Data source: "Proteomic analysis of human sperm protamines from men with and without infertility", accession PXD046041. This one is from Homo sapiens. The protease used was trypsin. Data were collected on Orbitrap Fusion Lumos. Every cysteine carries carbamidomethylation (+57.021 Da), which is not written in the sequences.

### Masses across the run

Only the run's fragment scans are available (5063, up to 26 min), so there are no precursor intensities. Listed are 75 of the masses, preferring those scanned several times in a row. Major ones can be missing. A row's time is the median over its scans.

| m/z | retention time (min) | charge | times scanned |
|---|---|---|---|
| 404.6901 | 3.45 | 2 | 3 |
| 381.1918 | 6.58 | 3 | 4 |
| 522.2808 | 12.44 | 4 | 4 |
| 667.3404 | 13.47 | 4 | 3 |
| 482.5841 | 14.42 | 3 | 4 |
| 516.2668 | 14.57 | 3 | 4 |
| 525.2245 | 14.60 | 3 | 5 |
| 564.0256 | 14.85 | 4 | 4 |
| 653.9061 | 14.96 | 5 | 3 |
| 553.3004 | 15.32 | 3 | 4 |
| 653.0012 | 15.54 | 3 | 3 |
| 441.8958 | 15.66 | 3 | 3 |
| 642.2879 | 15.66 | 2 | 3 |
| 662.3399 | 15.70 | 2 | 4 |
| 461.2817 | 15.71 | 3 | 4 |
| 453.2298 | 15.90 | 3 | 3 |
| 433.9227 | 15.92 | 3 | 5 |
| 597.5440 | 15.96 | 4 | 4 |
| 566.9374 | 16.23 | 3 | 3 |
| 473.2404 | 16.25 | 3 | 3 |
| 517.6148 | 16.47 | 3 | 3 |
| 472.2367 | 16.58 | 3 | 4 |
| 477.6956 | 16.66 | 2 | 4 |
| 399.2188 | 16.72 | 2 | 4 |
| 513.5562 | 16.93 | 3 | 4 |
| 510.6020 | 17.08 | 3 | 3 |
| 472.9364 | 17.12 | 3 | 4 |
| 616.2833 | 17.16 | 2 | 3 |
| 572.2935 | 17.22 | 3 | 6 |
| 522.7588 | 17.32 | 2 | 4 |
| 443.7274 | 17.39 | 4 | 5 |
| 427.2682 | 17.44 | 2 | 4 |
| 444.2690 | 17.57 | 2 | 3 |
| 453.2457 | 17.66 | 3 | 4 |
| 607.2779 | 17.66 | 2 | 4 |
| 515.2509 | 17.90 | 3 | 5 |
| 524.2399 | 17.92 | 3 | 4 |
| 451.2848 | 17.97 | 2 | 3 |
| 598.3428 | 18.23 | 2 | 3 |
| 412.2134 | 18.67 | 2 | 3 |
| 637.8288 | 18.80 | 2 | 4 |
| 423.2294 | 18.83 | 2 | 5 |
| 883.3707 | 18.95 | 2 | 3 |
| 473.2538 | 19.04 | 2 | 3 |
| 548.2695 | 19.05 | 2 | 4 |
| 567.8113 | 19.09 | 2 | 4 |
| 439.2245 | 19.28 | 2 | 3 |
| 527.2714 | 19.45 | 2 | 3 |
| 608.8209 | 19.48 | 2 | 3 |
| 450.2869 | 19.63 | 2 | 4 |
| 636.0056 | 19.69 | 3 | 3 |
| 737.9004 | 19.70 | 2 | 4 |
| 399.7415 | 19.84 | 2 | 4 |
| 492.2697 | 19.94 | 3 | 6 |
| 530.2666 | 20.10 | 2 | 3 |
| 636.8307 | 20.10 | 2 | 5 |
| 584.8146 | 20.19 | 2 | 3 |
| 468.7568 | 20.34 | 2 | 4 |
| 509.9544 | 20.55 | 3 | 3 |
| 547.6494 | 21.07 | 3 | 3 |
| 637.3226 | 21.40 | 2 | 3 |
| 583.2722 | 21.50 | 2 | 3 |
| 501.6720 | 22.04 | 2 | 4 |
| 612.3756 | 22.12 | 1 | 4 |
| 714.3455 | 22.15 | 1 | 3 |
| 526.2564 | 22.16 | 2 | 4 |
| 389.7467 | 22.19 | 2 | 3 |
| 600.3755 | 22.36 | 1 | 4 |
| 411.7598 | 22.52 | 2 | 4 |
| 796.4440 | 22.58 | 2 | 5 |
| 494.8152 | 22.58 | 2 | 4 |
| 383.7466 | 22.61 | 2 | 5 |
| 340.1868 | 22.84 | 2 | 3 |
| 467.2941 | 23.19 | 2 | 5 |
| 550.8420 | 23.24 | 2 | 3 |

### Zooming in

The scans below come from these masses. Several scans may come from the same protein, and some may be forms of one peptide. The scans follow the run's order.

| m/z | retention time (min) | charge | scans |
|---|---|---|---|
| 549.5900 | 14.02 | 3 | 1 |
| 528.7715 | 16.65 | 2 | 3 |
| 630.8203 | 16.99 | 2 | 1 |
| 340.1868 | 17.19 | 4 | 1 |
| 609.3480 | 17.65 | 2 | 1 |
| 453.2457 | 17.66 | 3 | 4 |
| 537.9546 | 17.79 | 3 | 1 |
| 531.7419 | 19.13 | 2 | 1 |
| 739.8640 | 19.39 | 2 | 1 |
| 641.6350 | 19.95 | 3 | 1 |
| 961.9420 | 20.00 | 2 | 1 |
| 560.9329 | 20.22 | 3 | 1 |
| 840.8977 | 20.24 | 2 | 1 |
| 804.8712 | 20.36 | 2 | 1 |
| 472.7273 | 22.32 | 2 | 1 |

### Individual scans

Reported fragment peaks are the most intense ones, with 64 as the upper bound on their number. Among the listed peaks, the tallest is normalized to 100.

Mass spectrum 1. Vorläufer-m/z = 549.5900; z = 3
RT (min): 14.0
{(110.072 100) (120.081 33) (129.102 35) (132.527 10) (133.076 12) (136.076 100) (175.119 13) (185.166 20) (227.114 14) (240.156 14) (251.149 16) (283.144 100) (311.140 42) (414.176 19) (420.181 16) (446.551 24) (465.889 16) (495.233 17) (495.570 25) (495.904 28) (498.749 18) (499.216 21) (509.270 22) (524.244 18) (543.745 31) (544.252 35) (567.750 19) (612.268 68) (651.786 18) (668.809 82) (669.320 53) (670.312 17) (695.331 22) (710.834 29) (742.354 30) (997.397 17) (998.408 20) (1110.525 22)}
Top candidate: YFLHQSREETEHA, probability 0.90
From: Ferritin, mitochondrial (FTMT, Q8N4E7)
Peak identities:
227.11 y2
543.75 y9²⁺
612.27 y10²⁺
668.81 y11²⁺
742.35 y12²⁺
495.23 y12³⁺
311.14 b2
710.83 b11²⁺
283.14 a2
251.15 LH internal
110.07 immonium H
120.08 immonium F
136.08 immonium Y
495.57 y12³⁺ isotope
495.90 y12³⁺ 2nd isotope
544.25 y9²⁺ isotope

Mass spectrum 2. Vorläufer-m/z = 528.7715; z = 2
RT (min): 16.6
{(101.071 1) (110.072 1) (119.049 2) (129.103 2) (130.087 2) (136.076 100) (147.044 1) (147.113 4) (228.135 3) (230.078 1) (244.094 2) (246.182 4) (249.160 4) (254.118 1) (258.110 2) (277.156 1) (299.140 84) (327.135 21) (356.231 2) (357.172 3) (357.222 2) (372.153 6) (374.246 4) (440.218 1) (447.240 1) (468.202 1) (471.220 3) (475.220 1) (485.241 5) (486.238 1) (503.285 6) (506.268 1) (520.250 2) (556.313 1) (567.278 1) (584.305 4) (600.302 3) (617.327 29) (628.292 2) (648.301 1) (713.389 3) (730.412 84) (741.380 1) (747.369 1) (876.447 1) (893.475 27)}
Top candidate: YYLNEQVK, probability 0.99
From: Ferritin, mitochondrial (FTMT, Q8N4E7)
Peak identities:
147.11 y1
246.18 y2
503.29 y4
617.33 y5
730.41 y6
893.48 y7
447.24 y7²⁺
327.14 b2
440.22 b3
129.10 y1-H2O
130.09 y1-NH3
356.23 y3-H2O
600.30 y5-NH3
713.39 y6-NH3
876.45 y7-NH3
299.14 a2
228.14 LN internal
244.09 NE internal
249.16 YL-CO internal
258.11 EQ internal
277.16 YL internal
372.15 NEQ internal
471.22 NEQV internal
101.07 immonium Q
136.08 immonium Y

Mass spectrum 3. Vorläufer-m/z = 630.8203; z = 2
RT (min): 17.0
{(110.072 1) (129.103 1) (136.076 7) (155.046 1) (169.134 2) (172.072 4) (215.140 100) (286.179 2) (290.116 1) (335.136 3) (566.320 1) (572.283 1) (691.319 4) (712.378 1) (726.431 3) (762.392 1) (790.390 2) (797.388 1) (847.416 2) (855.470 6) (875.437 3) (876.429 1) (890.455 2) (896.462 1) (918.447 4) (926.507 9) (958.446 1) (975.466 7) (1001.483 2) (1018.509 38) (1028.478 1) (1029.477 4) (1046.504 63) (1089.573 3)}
Top candidate: GNYAERVGAGAPV, probability 0.99
From: Histone H2A.J (H2AJ, Q9BTM1) (or a close relative)
Peak identities:
215.14 y2
286.18 y3
726.43 y8
855.47 y9
926.51 y10
1089.57 y11
172.07 b2
335.14 b3
691.32 b6
790.39 b7
847.42 b8
918.45 b9
975.47 b10
1046.50 b11
572.28 b12²⁺
155.05 b2-NH3
958.45 b10-NH3
1029.48 b11-NH3
762.39 a7
890.46 a9
1018.51 a11
136.08 immonium Y

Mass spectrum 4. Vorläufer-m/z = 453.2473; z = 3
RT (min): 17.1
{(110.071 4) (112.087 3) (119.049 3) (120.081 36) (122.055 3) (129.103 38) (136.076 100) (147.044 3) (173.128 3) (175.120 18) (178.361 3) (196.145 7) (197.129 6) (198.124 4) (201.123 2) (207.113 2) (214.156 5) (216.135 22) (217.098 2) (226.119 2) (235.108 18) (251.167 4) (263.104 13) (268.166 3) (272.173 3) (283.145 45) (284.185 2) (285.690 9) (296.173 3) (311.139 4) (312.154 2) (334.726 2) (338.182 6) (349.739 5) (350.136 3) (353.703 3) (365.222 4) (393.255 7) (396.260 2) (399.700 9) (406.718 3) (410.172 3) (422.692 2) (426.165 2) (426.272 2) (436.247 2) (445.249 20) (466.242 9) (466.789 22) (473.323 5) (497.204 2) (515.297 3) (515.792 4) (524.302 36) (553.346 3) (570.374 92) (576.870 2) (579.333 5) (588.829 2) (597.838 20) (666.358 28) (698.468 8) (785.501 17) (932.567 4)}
Top candidate: YFDFSKPGIKR, probability 0.99
From: Spermatogenesis-associated protein 32 (SPATA32, Q96LK8)
Peak identities:
175.12 y1
473.32 y4
570.37 y5
285.69 y5²⁺
698.47 y6
349.74 y6²⁺
785.50 y7
393.26 y7²⁺
932.57 y8
466.79 y8²⁺
524.30 y9²⁺
597.84 y10²⁺
311.14 b2
426.17 b3
553.35 y5-NH3
515.30 y9-H2O²⁺
515.79 y9-NH3²⁺
588.83 y10-H2O²⁺
283.15 a2
198.12 SK-H2O internal
207.11 FS-CO internal
216.14 SK internal
217.10 FS-H2O internal
235.11 FS internal
263.10 FD internal
268.17 PGI internal
350.14 DFS internal
396.26 KPGI internal
410.17 FDF internal
497.20 FDFS internal
112.09 immonium R-NH3
120.08 immonium F
136.08 immonium Y

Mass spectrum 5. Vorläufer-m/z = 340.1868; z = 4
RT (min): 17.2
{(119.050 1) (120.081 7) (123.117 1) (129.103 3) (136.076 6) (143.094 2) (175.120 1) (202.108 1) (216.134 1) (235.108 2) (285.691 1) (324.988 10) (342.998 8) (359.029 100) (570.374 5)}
The same neutral mass as scan 4, at another charge and at about the same time. The peaks in common include scan 4's y1, y5 and y5²⁺.
Top candidate: YFDFSKPGIKR, probability 0.60 / something unlisted, probability 0.40
From: Spermatogenesis-associated protein 32 (SPATA32, Q96LK8), if the peptide is right
Peak identities:
175.12 y1
570.37 y5
285.69 y5²⁺
120.08 immonium F
136.08 immonium Y

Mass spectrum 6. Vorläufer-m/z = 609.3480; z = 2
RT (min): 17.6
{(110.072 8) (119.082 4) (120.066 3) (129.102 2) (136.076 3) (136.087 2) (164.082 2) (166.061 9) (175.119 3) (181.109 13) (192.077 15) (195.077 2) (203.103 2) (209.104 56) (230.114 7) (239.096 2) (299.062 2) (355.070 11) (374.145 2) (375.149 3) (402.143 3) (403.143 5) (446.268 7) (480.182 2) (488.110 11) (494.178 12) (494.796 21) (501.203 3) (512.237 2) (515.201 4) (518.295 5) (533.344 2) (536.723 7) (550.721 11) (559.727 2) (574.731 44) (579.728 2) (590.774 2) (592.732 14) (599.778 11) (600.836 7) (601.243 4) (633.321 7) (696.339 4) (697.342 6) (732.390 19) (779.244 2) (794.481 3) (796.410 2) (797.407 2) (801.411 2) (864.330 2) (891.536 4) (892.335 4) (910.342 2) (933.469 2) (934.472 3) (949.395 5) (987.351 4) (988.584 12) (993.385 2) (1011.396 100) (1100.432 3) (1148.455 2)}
Top candidate: none found

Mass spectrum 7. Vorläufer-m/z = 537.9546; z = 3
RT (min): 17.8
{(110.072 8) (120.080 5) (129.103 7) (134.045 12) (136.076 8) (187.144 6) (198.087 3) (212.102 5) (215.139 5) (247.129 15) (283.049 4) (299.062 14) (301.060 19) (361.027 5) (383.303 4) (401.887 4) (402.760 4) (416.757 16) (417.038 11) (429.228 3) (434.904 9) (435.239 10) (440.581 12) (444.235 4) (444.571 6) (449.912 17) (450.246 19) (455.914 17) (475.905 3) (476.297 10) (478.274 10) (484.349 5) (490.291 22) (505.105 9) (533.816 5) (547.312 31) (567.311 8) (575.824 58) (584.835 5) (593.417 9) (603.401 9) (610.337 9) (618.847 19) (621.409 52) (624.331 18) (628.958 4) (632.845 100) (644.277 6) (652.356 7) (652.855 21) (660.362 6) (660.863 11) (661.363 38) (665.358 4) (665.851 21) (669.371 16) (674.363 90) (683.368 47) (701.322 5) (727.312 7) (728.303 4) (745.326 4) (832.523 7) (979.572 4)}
Top candidate: KRPIHLSFDVDGLD, probability 0.30 / something unlisted, probability 0.70
From: Arginase-1 (ARG1, P05089), if the peptide is right
Peak identities:
134.05 y1
247.13 y2
832.52 b7
416.76 b7²⁺
979.57 b8
490.29 b8²⁺
683.37 b12²⁺
674.36 b12-H2O²⁺
110.07 immonium H
120.08 immonium F

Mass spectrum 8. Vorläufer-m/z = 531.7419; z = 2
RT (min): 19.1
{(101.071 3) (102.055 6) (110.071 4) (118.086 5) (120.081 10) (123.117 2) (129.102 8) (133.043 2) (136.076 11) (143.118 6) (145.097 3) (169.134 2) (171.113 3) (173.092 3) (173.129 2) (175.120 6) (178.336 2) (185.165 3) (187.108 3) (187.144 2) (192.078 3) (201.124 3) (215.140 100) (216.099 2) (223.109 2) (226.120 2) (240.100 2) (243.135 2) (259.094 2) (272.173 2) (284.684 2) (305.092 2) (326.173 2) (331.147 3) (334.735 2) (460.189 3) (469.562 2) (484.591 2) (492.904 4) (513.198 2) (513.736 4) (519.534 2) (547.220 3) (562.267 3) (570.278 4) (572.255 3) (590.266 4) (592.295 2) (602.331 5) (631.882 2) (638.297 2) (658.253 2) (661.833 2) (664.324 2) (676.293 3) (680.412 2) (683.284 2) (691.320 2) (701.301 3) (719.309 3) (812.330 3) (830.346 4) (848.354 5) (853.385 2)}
Top candidate: ATSCGLEEPV, probability 0.99
From: Sperm acrosome membrane-associated protein 4 (SPACA4, Q8TDM5)
Peak identities:
118.09 y1
215.14 y2
173.09 b2
590.27 b6
719.31 b7
848.35 b8
326.17 y3-H2O
572.26 b6-H2O
701.30 b7-H2O
830.35 b8-H2O
145.10 a2
562.27 a6
143.12 GL-CO internal
171.11 GL internal
243.14 LE internal
259.09 EE internal
305.09 SCG internal
331.15 CGL internal
460.19 CGLE internal
102.06 immonium E
133.04 immonium C(cam)

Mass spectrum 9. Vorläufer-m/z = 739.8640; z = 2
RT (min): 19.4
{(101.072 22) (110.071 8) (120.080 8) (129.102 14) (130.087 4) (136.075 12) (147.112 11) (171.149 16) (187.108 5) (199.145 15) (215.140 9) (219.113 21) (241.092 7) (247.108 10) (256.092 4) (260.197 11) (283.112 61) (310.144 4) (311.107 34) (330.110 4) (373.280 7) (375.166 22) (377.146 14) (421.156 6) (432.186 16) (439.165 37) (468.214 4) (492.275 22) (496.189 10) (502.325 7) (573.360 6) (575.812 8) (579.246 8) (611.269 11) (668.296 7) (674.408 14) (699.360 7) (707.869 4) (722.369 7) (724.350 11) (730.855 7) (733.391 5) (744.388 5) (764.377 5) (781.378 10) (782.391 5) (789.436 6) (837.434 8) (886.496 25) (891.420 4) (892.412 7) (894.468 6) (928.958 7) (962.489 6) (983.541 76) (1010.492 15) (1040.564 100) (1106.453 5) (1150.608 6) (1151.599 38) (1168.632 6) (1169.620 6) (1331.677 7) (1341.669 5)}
Top candidate: M(+15.99)YQGPPDTAEIIK, probability 0.99
From: Alpha-ketoglutarate dehydrogenase component 4 (KGD4, P82909)
Peak identities:
147.11 y1
260.20 y2
373.28 y3
502.33 y4
573.36 y5
674.41 y6
789.44 y7
886.50 y8
983.54 y9
492.28 y9²⁺
1040.56 y10
1168.63 y11
1331.68 y12
311.11 b2
439.17 b3
496.19 b4
1106.45 b10
129.10 y1-H2O
130.09 y1-NH3
1150.61 y11-H2O
1151.60 y11-NH3
575.81 y11-H2O²⁺
247.11 b2-CH4SO
375.17 b3-CH4SO
421.16 b3-H2O
432.19 b4-CH4SO
283.11 a2
707.87 precursor-CH4SO²⁺
730.86 precursor-H2O²⁺
611.27 PPDTAE internal
101.07 immonium Q
136.08 immonium Y

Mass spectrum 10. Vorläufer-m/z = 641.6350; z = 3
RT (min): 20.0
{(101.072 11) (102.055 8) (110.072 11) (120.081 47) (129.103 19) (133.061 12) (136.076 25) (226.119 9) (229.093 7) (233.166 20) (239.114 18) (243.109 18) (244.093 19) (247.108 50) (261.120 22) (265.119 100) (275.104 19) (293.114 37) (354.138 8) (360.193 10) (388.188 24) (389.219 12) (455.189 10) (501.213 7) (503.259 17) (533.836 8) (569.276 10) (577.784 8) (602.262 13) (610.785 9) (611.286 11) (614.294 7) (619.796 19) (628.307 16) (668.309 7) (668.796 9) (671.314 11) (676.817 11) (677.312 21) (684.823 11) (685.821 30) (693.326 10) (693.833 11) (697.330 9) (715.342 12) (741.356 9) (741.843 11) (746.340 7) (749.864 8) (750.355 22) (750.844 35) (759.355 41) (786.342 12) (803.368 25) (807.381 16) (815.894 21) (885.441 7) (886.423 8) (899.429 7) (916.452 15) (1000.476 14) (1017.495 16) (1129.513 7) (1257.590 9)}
Top candidate: EYLFDTHTLGNENKQN, probability 0.99
From: Ferritin, mitochondrial (FTMT, Q8N4E7)
Peak identities:
133.06 y1
261.12 y2
389.22 y3
503.26 y4
746.34 y6
803.37 y7
916.45 y8
1017.50 y9
577.78 y10²⁺
628.31 y11²⁺
685.82 y12²⁺
759.36 y13²⁺
815.89 y14²⁺
293.11 b2
243.11 y2-H2O
244.09 y2-NH3
614.29 y5-H2O
786.34 y7-NH3
899.43 y8-NH3
1000.48 y9-NH3
569.28 y10-NH3²⁺
619.80 y11-NH3²⁺
676.82 y12-H2O²⁺
677.31 y12-NH3²⁺
750.36 y13-H2O²⁺
750.84 y13-NH3²⁺
807.38 y14-NH3²⁺
275.10 b2-H2O
388.19 b3-H2O
102.06 a1
265.12 a2
239.11 TH internal
455.19 DTHT internal
501.21 FDTH internal
101.07 immonium Q
110.07 immonium H
120.08 immonium F
136.08 immonium Y

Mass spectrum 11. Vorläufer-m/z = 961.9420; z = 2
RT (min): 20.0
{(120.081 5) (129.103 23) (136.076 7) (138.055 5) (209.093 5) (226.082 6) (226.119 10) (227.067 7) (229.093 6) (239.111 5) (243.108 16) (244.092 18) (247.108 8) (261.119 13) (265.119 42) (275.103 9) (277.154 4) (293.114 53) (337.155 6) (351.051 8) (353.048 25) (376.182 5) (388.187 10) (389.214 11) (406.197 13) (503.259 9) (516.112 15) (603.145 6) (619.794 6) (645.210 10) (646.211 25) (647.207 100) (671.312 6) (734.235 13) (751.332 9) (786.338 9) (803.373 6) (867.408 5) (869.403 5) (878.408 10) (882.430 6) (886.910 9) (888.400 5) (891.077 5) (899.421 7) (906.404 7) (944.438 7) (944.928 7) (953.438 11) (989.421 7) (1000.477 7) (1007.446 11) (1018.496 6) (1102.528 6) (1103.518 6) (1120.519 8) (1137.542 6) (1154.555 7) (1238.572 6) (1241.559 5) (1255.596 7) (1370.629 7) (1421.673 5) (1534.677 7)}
Same neutral mass as scan 10, in a different charge state and at about the same time. Shared peaks include that scan's b2, y2, y3, y4 and y7.
Top candidate: EYLFDTHTLGNENKQN, probability 0.90
From: Ferritin, mitochondrial (FTMT, Q8N4E7)
Peak identities:
261.12 y2
389.21 y3
503.26 y4
803.37 y7
1154.56 y10
1255.60 y11
1370.63 y12
293.11 b2
406.20 b3
906.40 b7
1007.45 b8
1120.52 b9
1534.68 b13
243.11 y2-H2O
244.09 y2-NH3
786.34 y7-NH3
899.42 y8-NH3
1000.48 y9-NH3
1137.54 y10-NH3
1238.57 y11-NH3
619.79 y11-NH3²⁺
275.10 b2-H2O
388.19 b3-H2O
751.33 b6-H2O
888.40 b7-H2O
989.42 b8-H2O
1102.53 b9-H2O
886.91 b15-H2O²⁺
265.12 a2
878.41 a7
953.44 precursor-NH3²⁺
239.11 TH internal
277.15 YL internal
120.08 immonium F
136.08 immonium Y

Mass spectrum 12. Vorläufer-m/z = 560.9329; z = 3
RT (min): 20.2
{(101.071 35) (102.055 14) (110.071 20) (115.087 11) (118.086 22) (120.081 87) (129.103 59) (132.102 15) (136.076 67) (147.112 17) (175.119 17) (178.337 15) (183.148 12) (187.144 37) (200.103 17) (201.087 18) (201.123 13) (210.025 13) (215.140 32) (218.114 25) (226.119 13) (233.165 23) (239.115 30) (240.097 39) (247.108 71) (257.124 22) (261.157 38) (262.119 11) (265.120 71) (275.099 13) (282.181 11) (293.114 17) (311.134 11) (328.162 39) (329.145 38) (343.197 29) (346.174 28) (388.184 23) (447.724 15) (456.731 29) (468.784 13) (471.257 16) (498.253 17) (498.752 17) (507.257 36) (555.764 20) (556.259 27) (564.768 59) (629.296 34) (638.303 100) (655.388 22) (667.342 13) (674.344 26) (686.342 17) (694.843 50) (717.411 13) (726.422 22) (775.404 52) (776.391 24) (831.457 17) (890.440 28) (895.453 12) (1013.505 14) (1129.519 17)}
Relative to scan 10, the neutral mass is about 242.11 Da lighter. Recurring here: scan 10's b2. Moved by the same mass, divided by the ion's charge: scan 10's y3 to 147.11 (y1 here), y4 to 261.16 (y2 here), y8 to 674.34 (y6 here), y9 to 775.40 (y7 here), y10²⁺ to 456.73 (y8²⁺ here).
Top candidate: EYLFDTHTLGNENK, probability 0.99
From: Ferritin, mitochondrial (FTMT, Q8N4E7)
Peak identities:
147.11 y1
261.16 y2
674.34 y6
775.40 y7
456.73 y8²⁺
1013.51 y9
507.26 y9²⁺
564.77 y10²⁺
638.30 y11²⁺
694.84 y12²⁺
293.11 b2
129.10 y1-H2O
447.72 y8-H2O²⁺
498.25 y9-H2O²⁺
555.76 y10-H2O²⁺
556.26 y10-NH3²⁺
629.30 y11-H2O²⁺
686.34 y12-NH3²⁺
275.10 b2-H2O
388.18 b3-H2O
102.06 a1
265.12 a2
187.14 TL-CO internal
215.14 TL internal
239.12 TH internal
110.07 immonium H
120.08 immonium F
136.08 immonium Y
498.75 y9-H2O²⁺ isotope

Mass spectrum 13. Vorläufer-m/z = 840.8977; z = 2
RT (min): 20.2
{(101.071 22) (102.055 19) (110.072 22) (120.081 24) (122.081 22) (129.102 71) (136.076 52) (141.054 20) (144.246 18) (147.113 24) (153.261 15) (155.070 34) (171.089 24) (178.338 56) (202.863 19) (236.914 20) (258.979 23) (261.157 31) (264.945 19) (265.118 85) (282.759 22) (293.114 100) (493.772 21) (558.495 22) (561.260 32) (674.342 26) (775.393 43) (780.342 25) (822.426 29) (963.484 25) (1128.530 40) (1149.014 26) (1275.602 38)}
Same neutral mass as scan 12, in a different charge state and at about the same time. The peaks in common include that scan's b2, y1, y2, y6 and y7.
Top candidate: EYLFDTHTLGNENK, probability 0.99
From: Ferritin, mitochondrial (FTMT, Q8N4E7)
Peak identities:
147.11 y1
261.16 y2
561.26 y5
674.34 y6
775.39 y7
1128.53 y10
1275.60 y11
293.11 b2
129.10 y1-H2O
102.06 a1
265.12 a2
110.07 immonium H
120.08 immonium F
136.08 immonium Y

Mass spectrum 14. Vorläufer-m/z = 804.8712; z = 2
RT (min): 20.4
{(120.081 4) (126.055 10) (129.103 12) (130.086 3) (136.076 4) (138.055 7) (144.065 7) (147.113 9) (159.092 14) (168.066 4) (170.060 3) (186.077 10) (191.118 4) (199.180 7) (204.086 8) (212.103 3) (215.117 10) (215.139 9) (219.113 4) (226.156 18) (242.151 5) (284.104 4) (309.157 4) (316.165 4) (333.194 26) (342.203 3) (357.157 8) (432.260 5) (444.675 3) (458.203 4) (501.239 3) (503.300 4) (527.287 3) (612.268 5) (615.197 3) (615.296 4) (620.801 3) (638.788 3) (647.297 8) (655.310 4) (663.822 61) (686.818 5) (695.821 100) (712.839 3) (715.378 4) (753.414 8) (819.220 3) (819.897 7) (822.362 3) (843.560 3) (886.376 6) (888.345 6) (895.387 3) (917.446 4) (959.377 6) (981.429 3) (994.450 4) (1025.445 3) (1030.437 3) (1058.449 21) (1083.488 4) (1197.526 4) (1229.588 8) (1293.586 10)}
Top candidate: FAPPNTSDM(+15.99)EAVWK, probability 0.99
From: Vesicle-associated membrane protein-associated protein A (VAPA, Q9P0L0)
Peak identities:
147.11 y1
333.19 y2
432.26 y3
503.30 y4
981.43 y8
1293.59 y11
647.30 y11²⁺
695.82 y12²⁺
219.11 b2
316.17 b3
129.10 y1-H2O
130.09 y1-NH3
715.38 y6-CH4SO
1229.59 y11-CH4SO
615.30 y11-CH4SO²⁺
638.79 y11-NH3²⁺
663.82 y12-CH4SO²⁺
686.82 y12-H2O²⁺
191.12 a2
309.16 PPN internal
612.27 PPNTSD internal
120.08 immonium F
159.09 immonium W

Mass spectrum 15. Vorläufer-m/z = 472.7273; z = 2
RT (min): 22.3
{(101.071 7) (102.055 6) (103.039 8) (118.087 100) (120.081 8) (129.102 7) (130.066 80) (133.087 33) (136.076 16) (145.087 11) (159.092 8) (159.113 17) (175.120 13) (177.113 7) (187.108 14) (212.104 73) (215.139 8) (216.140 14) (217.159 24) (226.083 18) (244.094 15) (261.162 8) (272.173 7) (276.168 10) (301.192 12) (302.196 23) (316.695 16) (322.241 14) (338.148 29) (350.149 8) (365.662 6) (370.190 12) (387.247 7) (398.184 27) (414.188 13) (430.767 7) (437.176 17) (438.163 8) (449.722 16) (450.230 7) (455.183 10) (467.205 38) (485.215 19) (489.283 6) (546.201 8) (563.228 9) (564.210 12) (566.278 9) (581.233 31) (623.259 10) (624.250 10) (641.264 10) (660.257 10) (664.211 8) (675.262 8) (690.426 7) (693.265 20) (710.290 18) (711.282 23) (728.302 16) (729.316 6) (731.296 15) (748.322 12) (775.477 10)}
Top candidate: ENPNWSVV, probability 0.98
From: High mobility group protein B4 (HMGB4, Q8WW32)
Peak identities:
118.09 y1
217.16 y2
244.09 b2
455.18 b4
641.26 b5
728.30 b6
226.08 b2-H2O
437.18 b4-H2O
438.16 b4-NH3
623.26 b5-H2O
624.25 b5-NH3
710.29 b6-H2O
711.28 b6-NH3
102.06 a1
398.18 PNW internal
485.22 PNWS internal
159.09 immonium W

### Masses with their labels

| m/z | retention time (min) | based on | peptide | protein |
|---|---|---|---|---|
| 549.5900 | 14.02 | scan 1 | YFLHQSREETEHA | FTMT |
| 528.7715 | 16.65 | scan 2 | YYLNEQVK | FTMT |
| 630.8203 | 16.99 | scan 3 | GNYAERVGAGAPV | H2AJ (or a close relative) |
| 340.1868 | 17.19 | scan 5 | YFDFSKPGIKR (uncertain) | SPATA32, if the peptide is right |
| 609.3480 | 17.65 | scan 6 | unassigned | - |
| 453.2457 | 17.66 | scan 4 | YFDFSKPGIKR | SPATA32 |
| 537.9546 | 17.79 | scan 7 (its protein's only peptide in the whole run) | KRPIHLSFDVDGLD (only a guess) | ARG1, if the peptide is right (rests on one peptide) |
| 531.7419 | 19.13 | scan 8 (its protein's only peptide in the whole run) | ATSCGLEEPV | SPACA4 (rests on one peptide) |
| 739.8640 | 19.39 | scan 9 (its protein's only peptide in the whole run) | M(+15.99)YQGPPDTAEIIK | KGD4 (rests on one peptide) |
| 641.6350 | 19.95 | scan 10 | EYLFDTHTLGNENKQN | FTMT |
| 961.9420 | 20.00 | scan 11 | EYLFDTHTLGNENKQN | FTMT |
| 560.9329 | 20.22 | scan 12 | EYLFDTHTLGNENK | FTMT |
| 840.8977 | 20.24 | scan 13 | EYLFDTHTLGNENK | FTMT |
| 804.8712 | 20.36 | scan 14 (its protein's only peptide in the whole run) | FAPPNTSDM(+15.99)EAVWK | VAPA (rests on one peptide) |
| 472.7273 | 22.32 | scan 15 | ENPNWSVV | HMGB4 |

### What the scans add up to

- Scans 1, 2, 10, 11, 12 and 13: 4 peptides of Ferritin, mitochondrial (FTMT, Q8N4E7). These scans cover residues 114-126, 196-203 and 227-242 of its 242 residues.